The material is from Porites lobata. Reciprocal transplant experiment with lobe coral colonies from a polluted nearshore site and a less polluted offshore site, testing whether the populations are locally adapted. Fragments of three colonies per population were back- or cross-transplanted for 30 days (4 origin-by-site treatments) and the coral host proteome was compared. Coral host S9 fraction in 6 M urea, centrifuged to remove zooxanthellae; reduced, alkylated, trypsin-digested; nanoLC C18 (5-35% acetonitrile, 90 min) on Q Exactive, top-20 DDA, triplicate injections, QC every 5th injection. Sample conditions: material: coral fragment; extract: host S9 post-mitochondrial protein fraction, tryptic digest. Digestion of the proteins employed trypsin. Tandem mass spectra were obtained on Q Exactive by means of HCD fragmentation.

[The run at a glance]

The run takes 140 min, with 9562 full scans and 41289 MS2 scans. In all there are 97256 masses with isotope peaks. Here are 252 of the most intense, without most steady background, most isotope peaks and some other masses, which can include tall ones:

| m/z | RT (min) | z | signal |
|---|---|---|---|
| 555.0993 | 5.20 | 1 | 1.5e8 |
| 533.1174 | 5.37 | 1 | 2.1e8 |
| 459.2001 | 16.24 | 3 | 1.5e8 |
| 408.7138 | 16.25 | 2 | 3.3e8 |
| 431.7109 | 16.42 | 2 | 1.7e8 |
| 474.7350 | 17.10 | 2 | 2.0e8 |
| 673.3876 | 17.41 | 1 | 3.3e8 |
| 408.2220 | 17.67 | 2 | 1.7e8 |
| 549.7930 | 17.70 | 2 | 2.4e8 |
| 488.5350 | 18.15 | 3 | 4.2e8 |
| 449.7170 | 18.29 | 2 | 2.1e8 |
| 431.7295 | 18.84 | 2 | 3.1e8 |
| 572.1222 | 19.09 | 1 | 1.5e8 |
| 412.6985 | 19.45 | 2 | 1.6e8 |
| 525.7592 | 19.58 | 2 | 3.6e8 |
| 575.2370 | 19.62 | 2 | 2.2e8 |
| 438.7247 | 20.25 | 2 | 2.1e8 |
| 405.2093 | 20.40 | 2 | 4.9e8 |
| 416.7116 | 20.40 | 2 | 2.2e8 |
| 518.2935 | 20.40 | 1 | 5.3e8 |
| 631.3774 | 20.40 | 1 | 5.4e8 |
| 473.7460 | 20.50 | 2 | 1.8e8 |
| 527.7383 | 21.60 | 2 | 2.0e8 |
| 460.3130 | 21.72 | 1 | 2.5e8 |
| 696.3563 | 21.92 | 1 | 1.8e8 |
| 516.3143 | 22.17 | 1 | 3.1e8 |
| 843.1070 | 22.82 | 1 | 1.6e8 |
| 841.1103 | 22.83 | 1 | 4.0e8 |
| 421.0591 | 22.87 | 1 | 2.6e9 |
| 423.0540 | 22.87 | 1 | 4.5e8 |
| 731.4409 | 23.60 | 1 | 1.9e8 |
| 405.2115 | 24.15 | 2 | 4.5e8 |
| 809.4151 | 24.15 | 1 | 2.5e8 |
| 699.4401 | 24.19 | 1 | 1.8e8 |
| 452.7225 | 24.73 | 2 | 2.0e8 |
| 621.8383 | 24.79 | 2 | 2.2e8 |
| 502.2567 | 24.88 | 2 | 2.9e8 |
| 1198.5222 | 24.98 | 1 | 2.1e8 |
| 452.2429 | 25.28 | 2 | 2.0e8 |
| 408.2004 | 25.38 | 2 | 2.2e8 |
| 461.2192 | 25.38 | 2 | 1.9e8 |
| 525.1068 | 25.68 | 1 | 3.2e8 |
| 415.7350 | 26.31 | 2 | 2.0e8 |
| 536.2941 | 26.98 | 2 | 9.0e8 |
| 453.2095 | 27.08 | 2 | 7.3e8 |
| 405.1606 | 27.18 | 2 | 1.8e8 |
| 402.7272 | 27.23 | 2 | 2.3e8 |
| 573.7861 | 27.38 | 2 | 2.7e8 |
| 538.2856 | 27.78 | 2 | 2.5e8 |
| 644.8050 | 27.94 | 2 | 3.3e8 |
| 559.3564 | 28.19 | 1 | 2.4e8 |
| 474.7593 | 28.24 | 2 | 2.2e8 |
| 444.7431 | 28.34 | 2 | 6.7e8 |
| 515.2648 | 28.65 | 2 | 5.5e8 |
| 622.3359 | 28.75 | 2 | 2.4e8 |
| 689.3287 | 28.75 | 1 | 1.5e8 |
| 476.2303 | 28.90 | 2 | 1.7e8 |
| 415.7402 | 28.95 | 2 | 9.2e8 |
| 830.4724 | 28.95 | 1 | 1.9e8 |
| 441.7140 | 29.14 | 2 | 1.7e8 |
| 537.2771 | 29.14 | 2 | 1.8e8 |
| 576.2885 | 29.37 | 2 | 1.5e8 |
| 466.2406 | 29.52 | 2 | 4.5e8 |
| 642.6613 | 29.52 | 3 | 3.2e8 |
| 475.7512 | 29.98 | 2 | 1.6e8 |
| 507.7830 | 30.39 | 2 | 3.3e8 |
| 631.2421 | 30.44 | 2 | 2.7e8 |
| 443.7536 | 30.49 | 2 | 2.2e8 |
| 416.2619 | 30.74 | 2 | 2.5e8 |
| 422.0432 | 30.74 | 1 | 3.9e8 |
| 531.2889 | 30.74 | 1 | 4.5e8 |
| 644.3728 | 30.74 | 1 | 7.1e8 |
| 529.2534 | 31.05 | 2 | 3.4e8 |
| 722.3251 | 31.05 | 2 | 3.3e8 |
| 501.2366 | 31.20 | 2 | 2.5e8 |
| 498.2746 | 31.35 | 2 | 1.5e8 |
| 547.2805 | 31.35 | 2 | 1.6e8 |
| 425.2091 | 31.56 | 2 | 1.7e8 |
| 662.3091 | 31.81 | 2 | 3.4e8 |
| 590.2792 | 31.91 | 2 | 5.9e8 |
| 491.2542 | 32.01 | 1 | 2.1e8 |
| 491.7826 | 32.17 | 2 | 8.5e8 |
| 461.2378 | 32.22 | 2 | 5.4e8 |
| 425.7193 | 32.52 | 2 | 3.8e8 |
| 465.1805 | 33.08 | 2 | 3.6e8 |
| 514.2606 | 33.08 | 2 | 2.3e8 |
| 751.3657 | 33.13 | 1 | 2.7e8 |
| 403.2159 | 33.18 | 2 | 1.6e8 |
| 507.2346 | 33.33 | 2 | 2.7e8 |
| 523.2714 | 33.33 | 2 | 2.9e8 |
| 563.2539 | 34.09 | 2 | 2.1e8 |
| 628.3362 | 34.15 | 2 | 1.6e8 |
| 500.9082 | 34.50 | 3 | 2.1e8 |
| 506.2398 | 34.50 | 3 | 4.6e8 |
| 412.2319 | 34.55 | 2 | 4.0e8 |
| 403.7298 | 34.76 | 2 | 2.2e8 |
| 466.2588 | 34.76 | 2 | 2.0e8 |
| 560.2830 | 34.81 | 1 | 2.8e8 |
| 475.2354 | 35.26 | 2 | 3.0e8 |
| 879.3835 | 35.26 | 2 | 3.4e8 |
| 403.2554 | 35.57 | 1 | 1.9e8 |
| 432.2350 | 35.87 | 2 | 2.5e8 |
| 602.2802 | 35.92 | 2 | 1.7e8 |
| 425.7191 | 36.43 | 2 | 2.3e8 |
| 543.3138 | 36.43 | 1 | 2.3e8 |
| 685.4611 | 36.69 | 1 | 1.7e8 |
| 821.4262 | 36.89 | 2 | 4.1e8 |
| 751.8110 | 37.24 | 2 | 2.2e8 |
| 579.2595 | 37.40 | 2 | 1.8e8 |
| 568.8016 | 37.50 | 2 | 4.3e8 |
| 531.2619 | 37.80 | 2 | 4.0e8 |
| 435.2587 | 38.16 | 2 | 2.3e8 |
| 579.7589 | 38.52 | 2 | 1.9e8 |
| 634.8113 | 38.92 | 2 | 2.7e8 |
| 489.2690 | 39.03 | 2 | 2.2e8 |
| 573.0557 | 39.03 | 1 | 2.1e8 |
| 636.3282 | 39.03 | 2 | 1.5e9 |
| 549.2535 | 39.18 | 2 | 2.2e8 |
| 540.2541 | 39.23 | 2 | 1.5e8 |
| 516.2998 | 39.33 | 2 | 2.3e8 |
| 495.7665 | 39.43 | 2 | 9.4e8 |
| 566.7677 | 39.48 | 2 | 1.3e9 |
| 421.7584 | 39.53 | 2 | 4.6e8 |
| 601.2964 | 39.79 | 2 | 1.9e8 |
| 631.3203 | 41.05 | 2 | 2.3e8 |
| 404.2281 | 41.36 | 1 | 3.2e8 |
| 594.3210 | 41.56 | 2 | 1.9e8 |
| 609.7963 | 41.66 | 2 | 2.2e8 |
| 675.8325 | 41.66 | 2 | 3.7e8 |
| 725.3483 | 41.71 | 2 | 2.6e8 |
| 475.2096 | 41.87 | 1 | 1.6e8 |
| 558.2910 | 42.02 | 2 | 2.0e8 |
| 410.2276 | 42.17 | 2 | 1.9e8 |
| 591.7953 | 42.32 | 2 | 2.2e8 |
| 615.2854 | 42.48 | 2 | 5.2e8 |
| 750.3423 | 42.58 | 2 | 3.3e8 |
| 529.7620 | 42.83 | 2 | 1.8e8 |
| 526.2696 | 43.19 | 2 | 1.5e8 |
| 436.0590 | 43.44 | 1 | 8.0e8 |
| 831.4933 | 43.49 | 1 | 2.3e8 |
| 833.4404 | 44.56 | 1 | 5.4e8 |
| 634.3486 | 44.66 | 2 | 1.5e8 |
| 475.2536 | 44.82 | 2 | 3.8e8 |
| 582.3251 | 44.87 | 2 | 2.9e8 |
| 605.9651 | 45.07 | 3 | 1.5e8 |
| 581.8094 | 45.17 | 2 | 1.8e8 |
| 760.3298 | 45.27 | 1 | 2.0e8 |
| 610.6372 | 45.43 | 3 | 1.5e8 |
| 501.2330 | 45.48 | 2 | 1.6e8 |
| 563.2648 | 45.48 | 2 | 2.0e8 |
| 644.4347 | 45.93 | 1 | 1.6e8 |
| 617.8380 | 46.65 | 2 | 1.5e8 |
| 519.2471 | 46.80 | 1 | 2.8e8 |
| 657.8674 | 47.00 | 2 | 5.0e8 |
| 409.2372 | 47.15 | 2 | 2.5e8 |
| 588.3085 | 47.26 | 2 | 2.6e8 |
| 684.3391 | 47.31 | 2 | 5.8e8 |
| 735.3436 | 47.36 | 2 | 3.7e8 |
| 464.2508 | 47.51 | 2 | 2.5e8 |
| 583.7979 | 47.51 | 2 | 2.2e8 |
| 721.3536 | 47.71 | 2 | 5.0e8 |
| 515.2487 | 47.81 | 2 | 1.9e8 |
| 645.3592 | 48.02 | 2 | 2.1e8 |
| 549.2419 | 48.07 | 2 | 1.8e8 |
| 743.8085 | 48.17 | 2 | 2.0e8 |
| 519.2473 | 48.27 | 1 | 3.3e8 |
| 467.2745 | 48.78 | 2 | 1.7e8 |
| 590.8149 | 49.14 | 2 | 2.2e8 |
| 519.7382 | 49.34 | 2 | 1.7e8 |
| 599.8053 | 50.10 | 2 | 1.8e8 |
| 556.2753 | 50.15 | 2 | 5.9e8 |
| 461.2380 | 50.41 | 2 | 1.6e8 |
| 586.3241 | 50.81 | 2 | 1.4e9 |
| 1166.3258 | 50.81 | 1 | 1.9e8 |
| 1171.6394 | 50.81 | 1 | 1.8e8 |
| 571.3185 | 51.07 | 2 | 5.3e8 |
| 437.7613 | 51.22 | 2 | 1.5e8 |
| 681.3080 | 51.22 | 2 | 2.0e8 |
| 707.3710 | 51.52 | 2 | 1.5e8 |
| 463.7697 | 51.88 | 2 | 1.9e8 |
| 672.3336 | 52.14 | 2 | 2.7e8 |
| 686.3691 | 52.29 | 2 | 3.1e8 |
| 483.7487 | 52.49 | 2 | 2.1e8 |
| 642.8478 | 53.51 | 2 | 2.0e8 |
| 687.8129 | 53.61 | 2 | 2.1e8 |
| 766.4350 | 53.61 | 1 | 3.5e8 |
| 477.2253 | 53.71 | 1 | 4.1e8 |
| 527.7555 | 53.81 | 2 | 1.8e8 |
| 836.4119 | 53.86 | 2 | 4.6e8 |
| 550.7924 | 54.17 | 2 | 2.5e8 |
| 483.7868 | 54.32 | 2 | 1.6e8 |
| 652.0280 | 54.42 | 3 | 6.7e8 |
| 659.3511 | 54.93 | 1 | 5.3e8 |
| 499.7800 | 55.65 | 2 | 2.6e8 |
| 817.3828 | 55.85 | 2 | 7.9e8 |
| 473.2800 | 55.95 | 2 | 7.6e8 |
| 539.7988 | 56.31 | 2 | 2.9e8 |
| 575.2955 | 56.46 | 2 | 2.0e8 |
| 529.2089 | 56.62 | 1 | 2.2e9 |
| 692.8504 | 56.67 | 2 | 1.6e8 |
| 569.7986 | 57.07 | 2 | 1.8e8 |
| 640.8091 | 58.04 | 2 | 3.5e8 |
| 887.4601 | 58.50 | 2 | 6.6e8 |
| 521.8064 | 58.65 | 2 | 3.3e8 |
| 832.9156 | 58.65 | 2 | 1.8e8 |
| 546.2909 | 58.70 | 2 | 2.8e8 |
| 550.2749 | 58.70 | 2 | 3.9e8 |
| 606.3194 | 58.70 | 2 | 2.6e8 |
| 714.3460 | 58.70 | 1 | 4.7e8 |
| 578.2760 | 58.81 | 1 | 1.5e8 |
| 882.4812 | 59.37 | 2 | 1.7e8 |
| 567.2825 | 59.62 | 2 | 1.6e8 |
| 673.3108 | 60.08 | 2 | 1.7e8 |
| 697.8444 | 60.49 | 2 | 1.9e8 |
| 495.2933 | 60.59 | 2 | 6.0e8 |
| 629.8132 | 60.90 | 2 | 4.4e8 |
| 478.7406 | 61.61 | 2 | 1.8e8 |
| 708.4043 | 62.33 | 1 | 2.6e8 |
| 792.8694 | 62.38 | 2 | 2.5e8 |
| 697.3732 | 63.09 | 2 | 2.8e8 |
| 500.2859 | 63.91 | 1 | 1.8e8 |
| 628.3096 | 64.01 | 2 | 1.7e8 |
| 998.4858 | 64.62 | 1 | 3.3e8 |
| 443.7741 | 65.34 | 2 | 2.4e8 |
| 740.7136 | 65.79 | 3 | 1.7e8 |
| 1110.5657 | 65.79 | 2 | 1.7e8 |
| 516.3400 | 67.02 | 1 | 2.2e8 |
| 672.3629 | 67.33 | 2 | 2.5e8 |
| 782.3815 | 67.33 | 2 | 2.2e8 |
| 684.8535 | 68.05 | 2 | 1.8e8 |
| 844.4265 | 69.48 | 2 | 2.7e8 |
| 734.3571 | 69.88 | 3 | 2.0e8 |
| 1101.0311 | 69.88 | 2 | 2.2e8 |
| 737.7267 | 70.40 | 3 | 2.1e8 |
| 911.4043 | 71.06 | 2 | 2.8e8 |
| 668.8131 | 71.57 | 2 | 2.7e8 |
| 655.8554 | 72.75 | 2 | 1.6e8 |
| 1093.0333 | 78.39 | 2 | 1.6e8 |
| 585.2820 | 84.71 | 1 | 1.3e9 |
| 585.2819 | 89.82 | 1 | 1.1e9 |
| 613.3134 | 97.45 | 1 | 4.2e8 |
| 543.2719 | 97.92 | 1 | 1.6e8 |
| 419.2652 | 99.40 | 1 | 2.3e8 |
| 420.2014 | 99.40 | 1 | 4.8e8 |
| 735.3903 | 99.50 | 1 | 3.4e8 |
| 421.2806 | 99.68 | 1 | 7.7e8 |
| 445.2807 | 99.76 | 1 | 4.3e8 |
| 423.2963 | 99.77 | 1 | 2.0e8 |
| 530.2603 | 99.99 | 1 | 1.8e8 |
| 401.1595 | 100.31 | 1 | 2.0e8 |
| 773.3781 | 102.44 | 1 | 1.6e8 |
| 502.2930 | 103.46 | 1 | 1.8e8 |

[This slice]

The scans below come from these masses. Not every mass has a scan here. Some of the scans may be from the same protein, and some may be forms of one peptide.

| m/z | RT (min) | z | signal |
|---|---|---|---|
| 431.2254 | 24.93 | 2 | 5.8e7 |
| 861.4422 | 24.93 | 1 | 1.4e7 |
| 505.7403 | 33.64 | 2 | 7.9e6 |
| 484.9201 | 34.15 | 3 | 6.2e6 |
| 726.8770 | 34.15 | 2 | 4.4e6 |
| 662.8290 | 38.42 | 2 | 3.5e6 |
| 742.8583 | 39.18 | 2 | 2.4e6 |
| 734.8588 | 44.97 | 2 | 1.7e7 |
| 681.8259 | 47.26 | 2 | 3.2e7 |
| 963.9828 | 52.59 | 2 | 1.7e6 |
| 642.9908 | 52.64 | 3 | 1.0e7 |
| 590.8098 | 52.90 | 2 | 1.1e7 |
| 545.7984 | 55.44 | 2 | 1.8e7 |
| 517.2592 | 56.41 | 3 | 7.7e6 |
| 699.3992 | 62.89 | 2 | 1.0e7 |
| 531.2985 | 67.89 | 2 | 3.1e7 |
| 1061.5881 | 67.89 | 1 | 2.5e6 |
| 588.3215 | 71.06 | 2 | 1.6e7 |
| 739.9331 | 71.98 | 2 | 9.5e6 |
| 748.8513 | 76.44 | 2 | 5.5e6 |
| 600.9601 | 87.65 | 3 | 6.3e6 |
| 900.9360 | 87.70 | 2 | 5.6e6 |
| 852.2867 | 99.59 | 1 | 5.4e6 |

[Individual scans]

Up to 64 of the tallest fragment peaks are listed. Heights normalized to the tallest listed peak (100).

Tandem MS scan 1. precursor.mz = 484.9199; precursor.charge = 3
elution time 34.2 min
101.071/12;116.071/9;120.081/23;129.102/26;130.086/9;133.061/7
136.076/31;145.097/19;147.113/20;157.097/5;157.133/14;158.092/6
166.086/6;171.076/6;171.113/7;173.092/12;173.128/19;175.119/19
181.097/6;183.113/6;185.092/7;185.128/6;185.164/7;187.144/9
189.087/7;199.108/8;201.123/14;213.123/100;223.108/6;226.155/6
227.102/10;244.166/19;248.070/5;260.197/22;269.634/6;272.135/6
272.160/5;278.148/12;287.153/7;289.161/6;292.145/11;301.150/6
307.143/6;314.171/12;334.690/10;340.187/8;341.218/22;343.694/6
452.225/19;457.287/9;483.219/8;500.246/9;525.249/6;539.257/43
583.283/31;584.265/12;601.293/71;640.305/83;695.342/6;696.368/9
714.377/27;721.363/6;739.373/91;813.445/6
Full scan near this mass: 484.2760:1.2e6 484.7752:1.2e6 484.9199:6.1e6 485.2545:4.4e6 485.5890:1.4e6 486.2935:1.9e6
Ranking:
1) KGEANTIVTSYNR 99%
Fragment ions:
Imm-Y	136.076
y1-NH3+	158.092
internal TS-H2O	171.076
internal VT-CO	173.128
y1+	175.119
internal VT-H2O	183.113
b4-NH3++	185.092
internal TS	189.087
internal VT	201.123
y2-NH3+	272.135
y2+	289.161
b6-H2O++	292.145
b6++	301.150
y3+	452.225
b5-NH3+	483.219
b5+	500.246
y4+	539.257
b6-H2O+	583.283
b6-NH3+	584.265
b6+	601.293
y5+	640.305
b7-H2O+	696.368
b7+	714.377
y6-H2O+	721.363
y6+	739.373
b8+	813.445

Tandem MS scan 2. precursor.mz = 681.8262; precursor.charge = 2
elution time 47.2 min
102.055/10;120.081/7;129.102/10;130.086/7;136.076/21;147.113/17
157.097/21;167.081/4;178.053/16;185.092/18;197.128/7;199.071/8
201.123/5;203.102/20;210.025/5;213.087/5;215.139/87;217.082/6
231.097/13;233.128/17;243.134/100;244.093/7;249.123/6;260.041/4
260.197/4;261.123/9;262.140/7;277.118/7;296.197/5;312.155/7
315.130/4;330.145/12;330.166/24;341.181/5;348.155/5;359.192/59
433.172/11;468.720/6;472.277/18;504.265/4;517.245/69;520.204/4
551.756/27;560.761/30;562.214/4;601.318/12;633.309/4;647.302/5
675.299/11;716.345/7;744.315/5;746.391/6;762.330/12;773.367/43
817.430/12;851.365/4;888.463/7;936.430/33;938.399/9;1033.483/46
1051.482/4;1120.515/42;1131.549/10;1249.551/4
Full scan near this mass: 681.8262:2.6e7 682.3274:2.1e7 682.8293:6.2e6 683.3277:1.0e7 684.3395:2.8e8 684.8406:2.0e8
Ranking:
1) LESPYGDELPDK 99%
Fragment ions:
Imm-E	102.055
y1-H2O+	129.102
y1-NH3+	130.086
Imm-Y	136.076
y1+	147.113
internal SP-CO	157.097
internal SP-H2O	167.081
internal SP	185.092
internal ES-H2O	199.071
internal PD	213.087
a2+	215.139
internal ES	217.082
internal PY-CO	233.128
b2+	243.134
internal PY	261.123
y2+	262.140
b3-H2O+	312.155
internal SPY-H2O	330.145
b3+	330.166
y3-H2O+	341.181
internal SPY	348.155
y3+	359.192
internal PYGD	433.172
y8++	468.720
y4+	472.277
y9++	517.245
y10-H2O++	551.756
y10++	560.761
internal PYGDE	562.214
y5+	601.318
b6+	647.302
internal PYGDEL	675.299
y6+	716.345
b7-H2O+	744.315
b7+	762.330
y7+	773.367
y8+	936.430
y9+	1033.483
y10+	1120.515
y11+	1249.551
Probably mixed in: TENEAALEDELK/2 at m/z 681.33, with b2+ 231.097, y2+ 260.197, y4+ 504.265, y5+ 633.309, y6+ 746.391, y7+ 817.430, y8+ 888.463, y10+ 1131.549

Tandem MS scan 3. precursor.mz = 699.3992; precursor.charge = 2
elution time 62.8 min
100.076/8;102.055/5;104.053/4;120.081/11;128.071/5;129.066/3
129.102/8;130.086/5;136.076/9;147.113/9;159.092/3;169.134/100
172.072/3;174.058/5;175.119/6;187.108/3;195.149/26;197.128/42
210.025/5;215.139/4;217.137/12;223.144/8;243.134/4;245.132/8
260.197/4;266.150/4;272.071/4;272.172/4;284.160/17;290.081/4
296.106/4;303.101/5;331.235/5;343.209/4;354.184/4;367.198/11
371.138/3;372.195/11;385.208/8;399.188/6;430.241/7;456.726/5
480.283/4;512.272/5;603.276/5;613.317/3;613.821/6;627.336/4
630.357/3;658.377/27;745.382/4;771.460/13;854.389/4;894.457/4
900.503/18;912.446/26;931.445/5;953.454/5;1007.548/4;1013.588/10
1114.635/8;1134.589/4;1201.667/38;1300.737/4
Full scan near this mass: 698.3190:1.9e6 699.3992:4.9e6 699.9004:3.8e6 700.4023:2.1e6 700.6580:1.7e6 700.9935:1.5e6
Ranking:
1) PVSTLELPTEALK 99%
Fragment ions:
Imm-E	102.055
y1-H2O+	129.102
y1-NH3+	130.086
y1+	147.113
a2+	169.134
internal VS	187.108
b2+	197.128
internal TL	215.139
internal LE	243.134
y2+	260.197
b3-H2O+	266.150
b3+	284.160
y3+	331.235
b4-H2O+	367.198
b4+	385.208
internal PTEA	399.188
b5-H2O+	480.283
internal PTEAL	512.272
b6+	627.336
y6+	658.377
y7+	771.460
y8+	900.503
y9+	1013.588
y10+	1114.635
y11+	1201.667
y12+	1300.737

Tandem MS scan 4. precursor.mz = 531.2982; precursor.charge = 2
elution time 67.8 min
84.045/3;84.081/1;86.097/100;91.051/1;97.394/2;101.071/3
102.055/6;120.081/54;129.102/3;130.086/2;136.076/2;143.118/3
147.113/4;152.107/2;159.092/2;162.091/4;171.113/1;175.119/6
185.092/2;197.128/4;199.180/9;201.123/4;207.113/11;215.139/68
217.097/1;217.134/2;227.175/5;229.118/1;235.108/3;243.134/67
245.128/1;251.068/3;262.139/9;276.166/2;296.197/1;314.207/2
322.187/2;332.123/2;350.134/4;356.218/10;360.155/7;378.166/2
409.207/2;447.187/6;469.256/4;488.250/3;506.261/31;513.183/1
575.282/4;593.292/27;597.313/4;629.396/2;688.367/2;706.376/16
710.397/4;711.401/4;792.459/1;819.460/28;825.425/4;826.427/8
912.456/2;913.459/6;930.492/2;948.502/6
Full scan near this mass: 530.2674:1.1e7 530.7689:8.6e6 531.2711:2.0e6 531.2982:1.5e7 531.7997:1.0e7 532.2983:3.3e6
Ranking:
1) LQ[Deamidated]LLSPFDK 99%
Fragment ions:
Imm-K-NH3	84.081
Imm-L/I	86.097
Imm-F	120.081
y1-H2O+	129.102
y1-NH3+	130.086
y1+	147.113
internal SP	185.092
internal LL-CO	199.180
internal LS	201.123
a2+	215.139
internal PF-CO	217.134
internal LL	227.175
b2+	243.134
internal PF	245.128
y2+	262.139
internal LLS-H2O	296.197
internal LLS	314.207
b3+	356.218
internal PFD	360.155
y3+	409.207
internal SPFD	447.187
y4-H2O+	488.250
y4+	506.261
y5-H2O+	575.282
y5+	593.292
y6-H2O+	688.367
y6+	706.376
y7+	819.460
y8-H2O+	930.492
y8+	948.502

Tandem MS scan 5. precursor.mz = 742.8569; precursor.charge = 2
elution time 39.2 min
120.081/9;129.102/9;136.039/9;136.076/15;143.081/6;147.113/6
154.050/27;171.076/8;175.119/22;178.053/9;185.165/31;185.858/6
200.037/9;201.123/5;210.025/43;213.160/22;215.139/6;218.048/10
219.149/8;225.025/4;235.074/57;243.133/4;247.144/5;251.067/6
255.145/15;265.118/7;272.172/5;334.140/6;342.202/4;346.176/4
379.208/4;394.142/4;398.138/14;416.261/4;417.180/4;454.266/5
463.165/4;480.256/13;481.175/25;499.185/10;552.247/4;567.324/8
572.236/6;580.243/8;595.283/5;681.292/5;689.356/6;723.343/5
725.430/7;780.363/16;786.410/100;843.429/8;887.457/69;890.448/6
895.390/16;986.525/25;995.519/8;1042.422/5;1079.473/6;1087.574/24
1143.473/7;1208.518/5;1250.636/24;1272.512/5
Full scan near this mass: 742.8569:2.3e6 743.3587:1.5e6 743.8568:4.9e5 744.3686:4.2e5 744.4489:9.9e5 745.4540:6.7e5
Ranking:
1) SM[Oxidation]YTVTPGSEQIR 99%
Fragment ions:
Imm-Y	136.076
b2-CH4SO+	171.076
y1+	175.119
internal TV	201.123
b2+	235.074
internal YT	265.118
b3-CH4SO+	334.140
b3+	398.138
y3+	416.261
b4-H2O+	481.175
b4+	499.185
b5-H2O+	580.243
b6-H2O+	681.292
y6+	689.356
y7+	786.410
y8+	887.457
y9+	986.525
y10+	1087.574
y11+	1250.636
Probably mixed in: VLETM[Oxidation]DGGADTGFR/2 at m/z 742.84, with b2+ 213.160, b3+ 342.202, y3+ 379.208, y4+ 480.256, y5+ 595.283, y7+ 723.343, y8+ 780.363, y9+ 895.390, y10+ 1042.422, y11+ 1143.473, y12+ 1272.512

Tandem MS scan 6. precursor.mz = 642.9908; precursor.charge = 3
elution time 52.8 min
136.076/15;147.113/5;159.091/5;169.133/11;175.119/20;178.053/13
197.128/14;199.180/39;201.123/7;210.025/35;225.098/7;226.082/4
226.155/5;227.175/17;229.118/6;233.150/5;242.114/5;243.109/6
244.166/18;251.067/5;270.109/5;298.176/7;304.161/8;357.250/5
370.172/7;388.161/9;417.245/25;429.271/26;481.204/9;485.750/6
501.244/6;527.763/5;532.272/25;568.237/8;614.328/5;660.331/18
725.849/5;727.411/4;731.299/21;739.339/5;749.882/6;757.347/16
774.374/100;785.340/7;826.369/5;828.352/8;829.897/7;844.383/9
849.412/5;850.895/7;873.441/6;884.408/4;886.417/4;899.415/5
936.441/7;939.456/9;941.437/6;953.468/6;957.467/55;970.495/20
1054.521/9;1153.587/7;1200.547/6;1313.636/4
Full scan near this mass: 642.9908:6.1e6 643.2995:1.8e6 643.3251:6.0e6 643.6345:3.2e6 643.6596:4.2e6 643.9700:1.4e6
Ranking:
1) ILYSHLDDPVNQDIER 99%
Fragment ions:
Imm-Y	136.076
internal PV-CO	169.133
y1+	175.119
internal PV	197.128
a2+	199.180
internal LD-CO	201.123
internal SH	225.098
b2+	227.175
internal LD	229.118
internal NQ	243.109
y2+	304.161
internal YSH	388.161
y3+	417.245
internal HLDD	481.204
y8++	485.750
internal LYSH	501.244
b9++	527.763
y4+	532.272
b5+	614.328
y5+	660.331
y12++	725.849
b6+	727.411
y6-NH3+	757.347
y6+	774.374
y14++	850.895
y7+	873.441
b8-H2O+	939.456
y8-NH3+	953.468
b8+	957.467
y8+	970.495
b9+	1054.521
b10+	1153.587
y10+	1200.547
y11+	1313.636

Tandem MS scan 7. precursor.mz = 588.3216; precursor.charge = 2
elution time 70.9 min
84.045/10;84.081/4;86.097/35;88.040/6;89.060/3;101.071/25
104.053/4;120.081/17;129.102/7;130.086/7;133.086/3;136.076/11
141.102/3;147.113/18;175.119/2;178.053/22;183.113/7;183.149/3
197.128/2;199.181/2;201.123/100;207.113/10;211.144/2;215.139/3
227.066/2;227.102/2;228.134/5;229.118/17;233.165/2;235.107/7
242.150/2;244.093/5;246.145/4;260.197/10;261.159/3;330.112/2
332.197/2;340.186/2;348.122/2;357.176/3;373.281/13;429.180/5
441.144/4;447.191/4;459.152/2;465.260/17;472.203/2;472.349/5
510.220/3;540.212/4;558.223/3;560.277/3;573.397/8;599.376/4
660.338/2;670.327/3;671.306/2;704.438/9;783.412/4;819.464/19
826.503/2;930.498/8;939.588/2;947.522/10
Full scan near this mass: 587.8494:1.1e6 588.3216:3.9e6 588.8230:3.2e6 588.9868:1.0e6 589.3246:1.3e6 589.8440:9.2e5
Ranking:
1) DLQDMTVLLK 99%
Fragment ions:
Imm-Q-NH3	84.045
Imm-K-NH3	84.081
Imm-L/I	86.097
a1+	88.040
Imm-Q	101.071
Imm-M	104.053
y1-H2O+	129.102
y1-NH3+	130.086
y1+	147.113
a2+	201.123
b2+	229.118
internal LQ	242.150
internal QD	244.093
y2+	260.197
internal DMT-H2O	330.112
internal DMT	348.122
b3+	357.176
y3+	373.281
internal DMTV	447.191
y8-H2O++	465.260
b4+	472.203
y4+	472.349
y5+	573.397
y6+	704.438
y7+	819.464
y8-NH3+	930.498
y8+	947.522

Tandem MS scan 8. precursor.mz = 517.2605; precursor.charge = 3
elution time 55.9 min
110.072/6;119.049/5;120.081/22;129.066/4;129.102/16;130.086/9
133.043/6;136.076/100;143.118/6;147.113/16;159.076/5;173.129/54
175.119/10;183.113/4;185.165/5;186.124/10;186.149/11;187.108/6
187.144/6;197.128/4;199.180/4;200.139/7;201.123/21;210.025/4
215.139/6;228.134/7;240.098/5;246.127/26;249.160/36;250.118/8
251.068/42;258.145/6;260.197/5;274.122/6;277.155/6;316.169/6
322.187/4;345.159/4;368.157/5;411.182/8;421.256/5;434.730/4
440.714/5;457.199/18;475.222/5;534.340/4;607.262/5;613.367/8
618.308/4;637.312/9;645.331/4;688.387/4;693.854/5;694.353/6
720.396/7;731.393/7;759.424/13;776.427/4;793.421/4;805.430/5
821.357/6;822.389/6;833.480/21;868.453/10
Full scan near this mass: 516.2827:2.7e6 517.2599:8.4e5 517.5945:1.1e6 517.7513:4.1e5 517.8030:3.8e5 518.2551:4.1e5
Ranking:
1) YLNYQHLEDNLK 99%
Fragment ions:
Imm-H	110.072
y1-H2O+	129.102
y1-NH3+	130.086
Imm-Y	136.076
y1+	147.113
a2+	249.160
y2+	260.197
b2+	277.155
y7++	434.730
y5+	618.308
y10++	637.312
y11++	693.854
y11++ isotope	694.353
y6+	731.393
y7+	868.453

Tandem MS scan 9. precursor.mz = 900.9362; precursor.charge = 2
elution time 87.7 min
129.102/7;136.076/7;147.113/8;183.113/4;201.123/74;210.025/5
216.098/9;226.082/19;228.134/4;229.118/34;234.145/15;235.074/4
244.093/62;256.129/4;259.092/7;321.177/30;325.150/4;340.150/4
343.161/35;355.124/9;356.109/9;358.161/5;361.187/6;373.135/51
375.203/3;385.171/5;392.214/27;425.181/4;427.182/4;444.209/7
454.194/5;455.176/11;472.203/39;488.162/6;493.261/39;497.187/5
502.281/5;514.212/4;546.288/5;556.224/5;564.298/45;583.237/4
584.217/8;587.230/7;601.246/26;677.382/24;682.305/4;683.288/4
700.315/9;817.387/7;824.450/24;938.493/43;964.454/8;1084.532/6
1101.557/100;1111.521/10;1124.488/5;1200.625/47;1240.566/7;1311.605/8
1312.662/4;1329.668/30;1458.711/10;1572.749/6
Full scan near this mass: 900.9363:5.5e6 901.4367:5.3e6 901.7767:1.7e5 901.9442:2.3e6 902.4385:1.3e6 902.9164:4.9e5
Ranking:
1) DINEEVYNFLATASSK 99%
Fragment ions:
y1-H2O+	129.102
Imm-Y	136.076
y1+	147.113
a2+	201.123
internal NE-CO	216.098
internal NE-H2O	226.082
internal IN	228.134
b2+	229.118
y2+	234.145
internal NE	244.093
internal EE	259.092
y3+	321.177
b3-H2O+	325.150
internal EEV-H2O	340.150
b3+	343.161
internal NEE-H2O	355.124
internal EEV	358.161
internal NEE	373.135
internal NFL	375.203
y4+	392.214
internal YNF	425.181
a4+	444.209
b4-H2O+	454.194
b4-NH3+	455.176
b4+	472.203
y5+	493.261
y6-H2O+	546.288
y6+	564.298
b5-H2O+	583.237
b5-NH3+	584.217
b5+	601.246
y7+	677.382
b6-H2O+	682.305
b6-NH3+	683.288
b6+	700.315
y8+	824.450
y9+	938.493
y10-NH3+	1084.532
y10+	1101.557
b9+	1124.488
y11+	1200.625
y12+	1329.668
y13+	1458.711
y14+	1572.749

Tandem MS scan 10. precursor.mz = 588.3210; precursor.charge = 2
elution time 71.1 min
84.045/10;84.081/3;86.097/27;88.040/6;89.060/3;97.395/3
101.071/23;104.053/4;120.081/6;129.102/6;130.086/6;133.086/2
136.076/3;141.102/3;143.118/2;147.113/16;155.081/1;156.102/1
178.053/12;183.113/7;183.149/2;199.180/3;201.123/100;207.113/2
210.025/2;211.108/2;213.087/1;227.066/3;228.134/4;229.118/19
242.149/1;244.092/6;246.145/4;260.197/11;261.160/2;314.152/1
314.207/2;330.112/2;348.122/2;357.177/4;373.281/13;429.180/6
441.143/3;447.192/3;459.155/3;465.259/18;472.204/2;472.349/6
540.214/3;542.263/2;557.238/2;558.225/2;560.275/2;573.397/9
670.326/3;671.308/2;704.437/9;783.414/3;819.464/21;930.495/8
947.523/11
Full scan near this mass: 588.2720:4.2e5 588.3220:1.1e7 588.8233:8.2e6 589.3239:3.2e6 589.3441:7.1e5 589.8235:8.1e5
Same precursor as scan 7 and at about the same time. Recurring here: scan 7's y1+, y2+, y3+, y4+, y5+, y6+, y7+ and y8+.
Ranking:
1) DLQDMTVLLK 99%
Fragment ions:
Imm-Q-NH3	84.045
Imm-K-NH3	84.081
Imm-L/I	86.097
a1+	88.040
Imm-Q	101.071
Imm-M	104.053
y1-H2O+	129.102
y1-NH3+	130.086
y1+	147.113
a2+	201.123
b2-H2O+	211.108
b2+	229.118
internal LQ	242.149
internal QD	244.092
y2+	260.197
internal TVL	314.207
internal DMT-H2O	330.112
internal DMT	348.122
b3+	357.177
y3+	373.281
internal DMTV	447.192
y8-H2O++	465.259
b4+	472.204
y4+	472.349
y5+	573.397
y6+	704.437
y7+	819.464
y8-NH3+	930.495
y8+	947.523

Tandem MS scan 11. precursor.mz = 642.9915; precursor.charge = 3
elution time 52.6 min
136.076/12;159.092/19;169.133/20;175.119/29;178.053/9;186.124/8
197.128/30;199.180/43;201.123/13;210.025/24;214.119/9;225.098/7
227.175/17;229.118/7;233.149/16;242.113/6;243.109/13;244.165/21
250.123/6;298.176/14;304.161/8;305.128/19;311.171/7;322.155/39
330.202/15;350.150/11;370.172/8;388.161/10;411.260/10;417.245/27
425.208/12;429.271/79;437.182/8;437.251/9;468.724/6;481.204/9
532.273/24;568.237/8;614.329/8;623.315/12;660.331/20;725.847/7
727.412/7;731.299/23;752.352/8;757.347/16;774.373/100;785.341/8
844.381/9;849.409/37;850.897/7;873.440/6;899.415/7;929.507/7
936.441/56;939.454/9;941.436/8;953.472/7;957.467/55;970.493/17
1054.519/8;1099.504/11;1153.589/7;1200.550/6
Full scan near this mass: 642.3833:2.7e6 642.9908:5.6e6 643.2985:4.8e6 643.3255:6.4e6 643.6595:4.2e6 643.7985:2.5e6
Same precursor as scan 6 and at about the same time. The peaks in common include that scan's y4+, y5+, y6+, y7+, y8+, y10+, y12++ and y14++.
Ranking:
1) ILYSHLDDPVNQDIER 99%
Fragment ions:
Imm-Y	136.076
internal PV-CO	169.133
y1+	175.119
internal VN-CO	186.124
internal PV	197.128
a2+	199.180
internal LD-CO	201.123
internal VN	214.119
internal SH	225.098
b2+	227.175
internal LD	229.118
internal NQ	243.109
y2+	304.161
internal PVN	311.171
y5-NH3++	322.155
internal YSH	388.161
y3+	417.245
internal HLDD	481.204
y4+	532.273
b5+	614.329
y5+	660.331
y12++	725.847
b6+	727.412
y6-NH3+	757.347
y6+	774.373
y14++	850.897
y7+	873.440
b8-H2O+	939.454
y8-NH3+	953.472
b8+	957.467
y8+	970.493
b9+	1054.519
b10+	1153.589
y10+	1200.550

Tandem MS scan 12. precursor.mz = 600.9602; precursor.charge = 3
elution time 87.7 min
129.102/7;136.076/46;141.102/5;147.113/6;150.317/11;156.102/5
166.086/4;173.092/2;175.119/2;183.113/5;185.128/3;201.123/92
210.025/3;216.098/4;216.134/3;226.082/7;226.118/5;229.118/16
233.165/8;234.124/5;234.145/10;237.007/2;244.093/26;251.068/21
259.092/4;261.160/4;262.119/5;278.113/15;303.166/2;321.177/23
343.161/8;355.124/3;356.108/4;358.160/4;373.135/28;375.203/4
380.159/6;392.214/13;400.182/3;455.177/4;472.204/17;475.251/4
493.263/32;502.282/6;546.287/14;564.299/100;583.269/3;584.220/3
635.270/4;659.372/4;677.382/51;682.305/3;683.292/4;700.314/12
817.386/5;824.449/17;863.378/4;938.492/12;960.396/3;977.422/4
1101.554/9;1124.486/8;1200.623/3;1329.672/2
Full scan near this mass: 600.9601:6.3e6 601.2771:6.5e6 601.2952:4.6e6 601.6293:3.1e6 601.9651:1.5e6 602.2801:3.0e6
The same neutral mass as scan 9, at another charge and at about the same time. Shared peaks include that scan's y5+, y6+, y7+, y8+, y9+, y10+, y11+ and y12+.
Ranking:
1) DINEEVYNFLATASSK 99%
Fragment ions:
y1-H2O+	129.102
Imm-Y	136.076
y1+	147.113
internal AT	173.092
internal LA	185.128
a2+	201.123
internal NE-CO	216.098
y2-H2O+	216.134
internal NE-H2O	226.082
b2+	229.118
internal FL-CO	233.165
internal NF-CO	234.124
y2+	234.145
internal NE	244.093
internal EE	259.092
internal FL	261.160
internal NF	262.119
internal YN	278.113
y3-H2O+	303.166
y3+	321.177
b3+	343.161
internal NEE-H2O	355.124
internal EEV	358.160
internal NEE	373.135
internal NFL	375.203
y4+	392.214
b4-NH3+	455.177
b4+	472.204
y5-H2O+	475.251
y5+	493.263
y6-H2O+	546.287
y6+	564.299
b5-NH3+	584.220
y7-H2O+	659.372
y7+	677.382
b6-H2O+	682.305
b6-NH3+	683.292
b6+	700.314
y8+	824.449
b7+	863.378
y9+	938.492
b8-NH3+	960.396
b8+	977.422
y10+	1101.554
b9+	1124.486
y11+	1200.623
y12+	1329.672

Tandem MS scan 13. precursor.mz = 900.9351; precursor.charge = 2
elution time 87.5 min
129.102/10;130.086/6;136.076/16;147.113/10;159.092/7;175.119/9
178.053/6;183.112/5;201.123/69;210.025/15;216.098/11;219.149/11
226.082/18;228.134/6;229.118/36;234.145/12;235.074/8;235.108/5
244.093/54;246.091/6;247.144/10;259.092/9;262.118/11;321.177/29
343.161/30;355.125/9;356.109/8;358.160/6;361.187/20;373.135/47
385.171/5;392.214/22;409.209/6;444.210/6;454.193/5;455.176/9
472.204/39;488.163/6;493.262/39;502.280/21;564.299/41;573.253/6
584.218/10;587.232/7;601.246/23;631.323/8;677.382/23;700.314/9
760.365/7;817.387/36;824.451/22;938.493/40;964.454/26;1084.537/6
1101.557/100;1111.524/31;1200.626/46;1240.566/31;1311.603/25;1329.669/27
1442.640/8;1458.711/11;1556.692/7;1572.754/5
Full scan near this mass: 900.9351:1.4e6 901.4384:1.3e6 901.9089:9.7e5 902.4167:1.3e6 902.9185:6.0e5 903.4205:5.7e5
The same precursor as scan 9 and at about the same time. Recurring here: that scan's y7+, y8+, y9+, y10+, y11+, y12+, y13+ and y14+.
Ranking:
1) DINEEVYNFLATASSK 99%
Fragment ions:
y1-H2O+	129.102
y1-NH3+	130.086
Imm-Y	136.076
y1+	147.113
a2+	201.123
internal NE-CO	216.098
internal NE-H2O	226.082
internal IN	228.134
b2+	229.118
y2+	234.145
internal NE	244.093
internal EE	259.092
internal NF	262.118
y3+	321.177
b3+	343.161
internal NEE-H2O	355.125
internal EEV	358.160
internal NEE	373.135
y4+	392.214
a4+	444.210
b4-H2O+	454.193
b4-NH3+	455.176
b4+	472.204
y5+	493.262
y6+	564.299
a5+	573.253
b5-NH3+	584.218
b5+	601.246
y7+	677.382
b6+	700.314
y8+	824.451
y9+	938.493
y10-NH3+	1084.537
y10+	1101.557
y11+	1200.626
y12+	1329.669
y13+	1458.711
y14+	1572.754

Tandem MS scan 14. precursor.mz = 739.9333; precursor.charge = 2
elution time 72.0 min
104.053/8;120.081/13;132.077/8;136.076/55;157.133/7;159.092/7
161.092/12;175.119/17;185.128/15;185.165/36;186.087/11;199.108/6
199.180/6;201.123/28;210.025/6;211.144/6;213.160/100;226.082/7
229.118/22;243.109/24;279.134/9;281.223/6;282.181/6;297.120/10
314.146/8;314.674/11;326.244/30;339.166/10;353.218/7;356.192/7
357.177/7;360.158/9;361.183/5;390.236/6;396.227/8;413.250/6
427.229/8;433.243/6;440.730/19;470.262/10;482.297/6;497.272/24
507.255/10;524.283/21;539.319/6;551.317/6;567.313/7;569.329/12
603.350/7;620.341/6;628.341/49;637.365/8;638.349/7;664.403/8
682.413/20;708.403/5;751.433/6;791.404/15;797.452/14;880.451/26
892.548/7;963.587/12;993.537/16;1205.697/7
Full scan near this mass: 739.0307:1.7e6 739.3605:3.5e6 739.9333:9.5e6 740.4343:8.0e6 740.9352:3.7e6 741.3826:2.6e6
Ranking:
1) IVLPTSAPLANQLAA 99%
Fragment ions:
y2+	161.092
a2+	185.165
b2+	213.160
internal APL	282.181
internal ANQ	314.146
b3+	326.244
internal APLA	353.218
internal NQL	356.192
internal PTSA	357.177
internal PLAN	396.227
internal LANQ	427.229
internal PLANQ	524.283
internal PTSAPL	567.313
internal PLANQL	637.365
b7-H2O+	664.403
b7+	682.413
y8+	797.452
b9+	892.548
b10+	963.587
b12+	1205.697

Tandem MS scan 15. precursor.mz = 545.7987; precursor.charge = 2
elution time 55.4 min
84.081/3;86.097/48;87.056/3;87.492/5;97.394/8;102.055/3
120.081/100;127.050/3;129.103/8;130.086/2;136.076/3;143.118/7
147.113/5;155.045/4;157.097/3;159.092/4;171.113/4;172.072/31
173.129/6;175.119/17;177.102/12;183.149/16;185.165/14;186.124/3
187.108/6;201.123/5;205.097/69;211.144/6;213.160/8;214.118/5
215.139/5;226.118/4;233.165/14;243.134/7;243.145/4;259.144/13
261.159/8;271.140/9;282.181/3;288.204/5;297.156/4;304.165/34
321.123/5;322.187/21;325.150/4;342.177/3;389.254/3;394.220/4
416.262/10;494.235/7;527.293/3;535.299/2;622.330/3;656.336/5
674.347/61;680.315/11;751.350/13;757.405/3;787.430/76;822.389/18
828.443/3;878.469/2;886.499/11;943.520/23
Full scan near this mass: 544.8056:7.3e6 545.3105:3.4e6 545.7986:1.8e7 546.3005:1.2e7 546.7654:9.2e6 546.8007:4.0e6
Ranking:
1) FGVLEEQLR 99%
Fragment ions:
Imm-L/I	86.097
Imm-E	102.055
Imm-F	120.081
internal GV-CO	129.103
internal GV	157.097
y1+	175.119
a2+	177.102
internal VL-CO	185.165
b2+	205.097
internal VL	213.160
internal LE-CO	215.139
internal LE	243.134
y2+	288.204
b3+	304.165
y6++	394.220
y3+	416.262
y4-H2O+	527.293
y5-H2O+	656.336
y5+	674.347
y6+	787.430
y7+	886.499
y8+	943.520
Probably mixed in: GNVAAWGDFR/2 at m/z 546.77, with b2+ 172.072, b3+ 271.140, y2+ 322.187, b4+ 342.177, y4+ 494.235, y5+ 680.315, y6+ 751.350, y7+ 822.389

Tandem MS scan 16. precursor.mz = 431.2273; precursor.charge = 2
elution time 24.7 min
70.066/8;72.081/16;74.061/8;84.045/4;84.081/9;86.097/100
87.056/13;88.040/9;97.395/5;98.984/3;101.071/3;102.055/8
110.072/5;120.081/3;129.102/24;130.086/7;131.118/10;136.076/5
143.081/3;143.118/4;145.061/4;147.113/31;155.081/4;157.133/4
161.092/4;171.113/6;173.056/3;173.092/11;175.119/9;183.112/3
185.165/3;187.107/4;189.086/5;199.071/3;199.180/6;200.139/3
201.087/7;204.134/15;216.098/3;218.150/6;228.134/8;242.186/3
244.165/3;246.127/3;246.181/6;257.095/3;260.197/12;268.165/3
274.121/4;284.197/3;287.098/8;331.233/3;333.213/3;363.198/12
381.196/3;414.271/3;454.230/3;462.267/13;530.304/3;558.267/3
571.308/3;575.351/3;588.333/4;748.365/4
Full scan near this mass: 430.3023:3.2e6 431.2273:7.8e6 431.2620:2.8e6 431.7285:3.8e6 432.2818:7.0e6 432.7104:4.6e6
Ranking:
1) LC[Carbamidomethyl]QELAK 85%
Fragment ions:
Imm-E-H2O	84.045
Imm-K-NH3	84.081
Imm-L/I	86.097
Imm-Q	101.071
Imm-E	102.055
y1-H2O+	129.102
y1-NH3+	130.086
y1+	147.113
y2-H2O+	200.139
y2+	218.150
a2+	246.127
b2+	274.121
y3+	331.233
y5-NH3+	571.308
y5+	588.333
y6+	748.365
Probably mixed in: DGNLVTSR/2 at m/z 431.23, with b2+ 173.056, y1+ 175.119, b3+ 287.098, y3+ 363.198, y4+ 462.267, y5+ 575.351

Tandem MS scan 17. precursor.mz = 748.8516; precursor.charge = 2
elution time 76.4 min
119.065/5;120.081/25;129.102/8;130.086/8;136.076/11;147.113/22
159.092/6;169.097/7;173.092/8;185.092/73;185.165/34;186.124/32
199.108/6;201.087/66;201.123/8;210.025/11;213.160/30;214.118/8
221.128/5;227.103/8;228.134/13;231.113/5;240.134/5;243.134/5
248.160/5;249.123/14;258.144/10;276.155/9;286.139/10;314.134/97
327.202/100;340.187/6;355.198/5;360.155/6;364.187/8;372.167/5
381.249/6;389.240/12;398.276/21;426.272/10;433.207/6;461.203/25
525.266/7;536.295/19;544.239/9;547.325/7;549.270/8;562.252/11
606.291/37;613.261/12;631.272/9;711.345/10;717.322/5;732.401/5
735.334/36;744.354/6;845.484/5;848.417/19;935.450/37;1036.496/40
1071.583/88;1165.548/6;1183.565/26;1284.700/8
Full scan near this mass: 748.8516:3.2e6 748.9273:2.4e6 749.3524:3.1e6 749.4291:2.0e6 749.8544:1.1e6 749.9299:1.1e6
Ranking:
1) [Acetyl]-AAEFTSLEGC[Carbamidomethyl]LEK 99%
Fragment ions:
Imm-F	120.081
y1-H2O+	129.102
y1-NH3+	130.086
y1+	147.113
internal AE-CO	173.092
b2+	185.092
internal AE	201.087
internal SL	201.123
internal FT-CO	221.128
internal FT-H2O	231.113
internal LE	243.134
internal FT	249.123
y2-H2O+	258.144
y2+	276.155
a3+	286.139
b3+	314.134
y3+	389.240
a4+	433.207
b4+	461.203
b5-H2O+	544.239
y4+	549.270
b5+	562.252
y5+	606.291
b6-H2O+	631.272
y6-H2O+	717.322
y6+	735.334
b7-H2O+	744.354
y7+	848.417
y8+	935.450
y9+	1036.496
y10-H2O+	1165.548
y10+	1183.565

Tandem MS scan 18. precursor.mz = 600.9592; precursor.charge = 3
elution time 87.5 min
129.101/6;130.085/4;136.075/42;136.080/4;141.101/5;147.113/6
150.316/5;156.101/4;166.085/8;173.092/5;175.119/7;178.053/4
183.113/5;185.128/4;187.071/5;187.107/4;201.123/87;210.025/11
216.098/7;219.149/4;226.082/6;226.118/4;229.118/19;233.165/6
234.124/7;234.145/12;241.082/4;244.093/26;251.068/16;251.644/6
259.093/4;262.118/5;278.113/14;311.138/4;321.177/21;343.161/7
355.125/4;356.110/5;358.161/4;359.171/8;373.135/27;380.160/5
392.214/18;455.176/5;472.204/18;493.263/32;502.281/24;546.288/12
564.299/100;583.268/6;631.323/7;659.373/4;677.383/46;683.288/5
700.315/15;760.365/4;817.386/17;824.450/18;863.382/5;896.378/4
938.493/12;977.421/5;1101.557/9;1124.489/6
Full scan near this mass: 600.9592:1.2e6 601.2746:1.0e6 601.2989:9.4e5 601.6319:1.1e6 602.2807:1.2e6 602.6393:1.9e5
The same neutral mass as scan 13, at another charge and at about the same time. Shared peaks include that scan's y3+, y4+, y5+, y6+, y7+, y8+, y9+ and y10+.
Ranking:
1) DINEEVYNFLATASSK 99%
Fragment ions:
y1-H2O+	129.101
y1-NH3+	130.085
Imm-Y	136.075
y1+	147.113
internal AT	173.092
internal LA	185.128
a2+	201.123
internal NE-CO	216.098
internal NE-H2O	226.082
b2+	229.118
internal NF-CO	234.124
y2+	234.145
internal EE-H2O	241.082
internal NE	244.093
internal EE	259.093
internal NF	262.118
internal YN	278.113
y3+	321.177
b3+	343.161
internal NEE-H2O	355.125
internal EEV	358.161
internal NEE	373.135
y4+	392.214
b4-NH3+	455.176
b4+	472.204
y5+	493.263
y6-H2O+	546.288
y6+	564.299
y7-H2O+	659.373
y7+	677.383
b6-NH3+	683.288
b6+	700.315
y8+	824.450
b7+	863.382
y9+	938.493
b8+	977.421
y10+	1101.557
b9+	1124.489

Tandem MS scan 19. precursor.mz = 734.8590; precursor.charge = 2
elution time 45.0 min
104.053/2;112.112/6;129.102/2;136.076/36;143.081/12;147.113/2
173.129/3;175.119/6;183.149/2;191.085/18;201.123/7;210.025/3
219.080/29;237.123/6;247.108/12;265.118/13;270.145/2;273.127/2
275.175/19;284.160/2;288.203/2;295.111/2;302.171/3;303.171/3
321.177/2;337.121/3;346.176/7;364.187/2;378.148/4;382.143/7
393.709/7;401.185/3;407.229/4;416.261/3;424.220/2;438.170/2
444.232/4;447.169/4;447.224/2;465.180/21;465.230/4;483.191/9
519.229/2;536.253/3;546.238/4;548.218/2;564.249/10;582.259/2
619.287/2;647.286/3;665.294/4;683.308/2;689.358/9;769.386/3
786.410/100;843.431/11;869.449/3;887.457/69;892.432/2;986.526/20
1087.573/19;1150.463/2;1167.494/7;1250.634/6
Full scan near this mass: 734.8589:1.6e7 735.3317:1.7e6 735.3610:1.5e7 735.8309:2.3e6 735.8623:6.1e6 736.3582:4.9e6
Relative to scan 5, this peptide measures about 16.00 Da lighter. The peaks in common include scan 5's y1+, y3+, y6+, y7+, y8+, y9+, y10+ and y11+. Moved by the same mass: scan 5's b2+ to 219.080, b3+ to 382.143, b4+ to 483.191.
Ranking:
1) SMYTVTPGSEQIR 99%
Fragment ions:
Imm-M	104.053
Imm-Y	136.076
internal TV-CO	173.129
y1+	175.119
a2+	191.085
internal TV	201.123
b2+	219.080
internal YT-CO	237.123
internal YT-H2O	247.108
internal YT	265.118
internal TVT-H2O	284.160
y2+	288.203
internal MY	295.111
internal TVT	302.171
internal YTV-H2O	346.176
internal YTV	364.187
b3+	382.143
y7++	393.709
y3+	416.261
y8++	444.232
b4-H2O+	465.180
b4+	483.191
b5-H2O+	564.249
b5+	582.259
b6-H2O+	665.294
b6+	683.308
y6+	689.358
y7-NH3+	769.386
y7+	786.410
y8-H2O+	869.449
y8+	887.457
y9+	986.526
y10+	1087.573
y11+	1250.634

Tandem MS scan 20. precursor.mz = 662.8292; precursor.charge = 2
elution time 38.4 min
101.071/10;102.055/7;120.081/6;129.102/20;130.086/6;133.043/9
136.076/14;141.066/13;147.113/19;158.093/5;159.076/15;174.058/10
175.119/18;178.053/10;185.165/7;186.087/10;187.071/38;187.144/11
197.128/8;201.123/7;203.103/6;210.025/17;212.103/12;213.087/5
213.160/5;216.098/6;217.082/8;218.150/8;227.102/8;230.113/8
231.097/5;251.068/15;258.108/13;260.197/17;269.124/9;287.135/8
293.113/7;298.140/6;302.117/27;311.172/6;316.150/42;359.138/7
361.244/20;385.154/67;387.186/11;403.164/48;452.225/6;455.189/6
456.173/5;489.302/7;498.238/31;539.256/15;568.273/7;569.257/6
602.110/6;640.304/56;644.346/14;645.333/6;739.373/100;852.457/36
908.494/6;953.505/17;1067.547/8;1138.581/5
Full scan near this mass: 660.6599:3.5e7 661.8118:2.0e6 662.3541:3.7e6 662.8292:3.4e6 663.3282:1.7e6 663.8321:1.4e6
Relative to scan 1, this peptide measures about 128.09 Da lighter. The peaks in common include scan 1's y1+, y3+, y4+, y5+ and y6+.
Ranking:
1) GEANTIVTSYNR 99%
Fragment ions:
Imm-E	102.055
Imm-Y	136.076
y1-NH3+	158.093
a2+	159.076
y1+	175.119
b2+	187.071
a3+	230.113
b3+	258.108
internal ANT-H2O	269.124
internal ANT	287.135
y3+	452.225
b5-H2O+	455.189
b5-NH3+	456.173
y4+	539.256
b6-H2O+	568.273
b6-NH3+	569.257
y5+	640.304
y6+	739.373
y7+	852.457
y8+	953.505
y9+	1067.547
y10+	1138.581

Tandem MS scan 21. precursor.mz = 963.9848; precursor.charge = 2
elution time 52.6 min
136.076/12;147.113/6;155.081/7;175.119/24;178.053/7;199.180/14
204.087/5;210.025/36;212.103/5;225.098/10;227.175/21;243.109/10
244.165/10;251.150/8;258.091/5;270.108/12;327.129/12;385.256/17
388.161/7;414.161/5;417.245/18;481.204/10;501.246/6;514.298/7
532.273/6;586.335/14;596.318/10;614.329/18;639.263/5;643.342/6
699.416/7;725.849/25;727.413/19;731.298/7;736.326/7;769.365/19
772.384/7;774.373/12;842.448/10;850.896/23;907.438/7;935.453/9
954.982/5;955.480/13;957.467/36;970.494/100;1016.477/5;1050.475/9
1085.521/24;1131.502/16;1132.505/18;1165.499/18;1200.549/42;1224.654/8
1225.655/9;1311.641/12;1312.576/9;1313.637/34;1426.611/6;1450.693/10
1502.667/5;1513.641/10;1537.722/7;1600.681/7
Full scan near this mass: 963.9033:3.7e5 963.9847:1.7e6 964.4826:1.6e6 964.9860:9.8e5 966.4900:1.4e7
Same neutral mass as scan 11, at another charge and at about the same time. The peaks in common include scan 11's y1+, y3+, y4+, y6+, y8+, y10+, y12++ and y14++.
Ranking:
1) ILYSHLDDPVNQDIER 99%
Fragment ions:
Imm-Y	136.076
y1+	175.119
a2+	199.180
internal SH	225.098
b2+	227.175
internal NQ	243.109
internal HL	251.150
internal YSH	388.161
y3+	417.245
internal HLDD	481.204
internal LYSH	501.246
y4+	532.273
a5+	586.335
b5-H2O+	596.318
b5+	614.329
a6+	699.416
y12++	725.849
b6+	727.413
y13++	769.365
y6+	774.373
y14++	850.896
y15++	907.438
parent-H2O++	954.982
b8+	957.467
y8+	970.494
y9+	1085.521
y10+	1200.549
y11+	1313.637
y12+	1450.693
y13+	1537.722

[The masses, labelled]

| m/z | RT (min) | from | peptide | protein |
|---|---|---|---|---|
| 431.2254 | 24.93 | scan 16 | LC[Carbamidomethyl]QELAK | CN hydrolase domain-containing protein (A0ABN8NFF3) |
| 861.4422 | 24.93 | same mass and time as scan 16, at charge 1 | LC[Carbamidomethyl]QELAK | CN hydrolase domain-containing protein (A0ABN8NFF3) |
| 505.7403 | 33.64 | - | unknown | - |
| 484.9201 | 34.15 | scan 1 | KGEANTIVTSYNR | Aconitate hydratase, mitochondrial (A0ABN8QEL7) |
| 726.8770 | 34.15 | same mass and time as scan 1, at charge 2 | KGEANTIVTSYNR | Aconitate hydratase, mitochondrial (A0ABN8QEL7) |
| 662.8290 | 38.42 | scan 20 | GEANTIVTSYNR | Aconitate hydratase, mitochondrial (A0ABN8QEL7) |
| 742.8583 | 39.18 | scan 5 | SM[Oxidation]YTVTPGSEQIR | Aconitate hydratase, mitochondrial (A0ABN8QEL7) |
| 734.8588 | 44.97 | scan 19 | SMYTVTPGSEQIR | Aconitate hydratase, mitochondrial (A0ABN8QEL7) |
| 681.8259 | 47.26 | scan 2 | LESPYGDELPDK | Aconitate hydratase, mitochondrial (A0ABN8QEL7) |
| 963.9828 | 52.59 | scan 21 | ILYSHLDDPVNQDIER | Aconitate hydratase, mitochondrial (A0ABN8QEL7) |
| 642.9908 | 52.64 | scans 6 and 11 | ILYSHLDDPVNQDIER | Aconitate hydratase, mitochondrial (A0ABN8QEL7) |
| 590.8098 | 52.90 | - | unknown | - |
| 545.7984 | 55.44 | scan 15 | FGVLEEQLR | CN hydrolase domain-containing protein (A0ABN8NFF3) |
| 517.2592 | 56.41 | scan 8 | YLNYQHLEDNLK | Aconitate hydratase, mitochondrial (A0ABN8QEL7) |
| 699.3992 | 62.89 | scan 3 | PVSTLELPTEALK | CN hydrolase domain-containing protein (A0ABN8NFF3) |
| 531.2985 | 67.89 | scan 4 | LQ[Deamidated]LLSPFDK | Aconitate hydratase, mitochondrial (A0ABN8QEL7) |
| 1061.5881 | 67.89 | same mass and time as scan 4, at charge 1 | LQ[Deamidated]LLSPFDK | Aconitate hydratase, mitochondrial (A0ABN8QEL7) |
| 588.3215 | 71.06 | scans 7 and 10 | DLQDMTVLLK | Aconitate hydratase, mitochondrial (A0ABN8QEL7) |
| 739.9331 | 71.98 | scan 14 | IVLPTSAPLANQLAA | CN hydrolase domain-containing protein (A0ABN8NFF3) |
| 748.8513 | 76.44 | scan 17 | [Acetyl]-AAEFTSLEGC[Carbamidomethyl]LEK | CN hydrolase domain-containing protein (A0ABN8NFF3) |
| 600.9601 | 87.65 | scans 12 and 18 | DINEEVYNFLATASSK | Aconitate hydratase, mitochondrial (A0ABN8QEL7) |
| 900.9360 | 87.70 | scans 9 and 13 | DINEEVYNFLATASSK | Aconitate hydratase, mitochondrial (A0ABN8QEL7) |
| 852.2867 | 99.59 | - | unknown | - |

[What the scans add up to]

- Scans 1, 2, 4, 5, 6, 7, 8, 9, 10, 11, 12, 13, 18, 19, 20 and 21: 9 peptides of Aconitate hydratase, mitochondrial (PLOB_00005574, A0ABN8QEL7). These scans cover residues 43-54, 70-85, 146-161, 413-425, 463-475, 525-536, 566-574 and 579-588 of its 782 residues.
- Scans 3, 14, 15, 16 and 17: 5 peptides of CN hydrolase domain-containing protein (PLOB_00011293, A0ABN8NFF3). These scans cover residues 2-14, 32-44, 58-66, 80-94 and 149-155 of its 385 residues.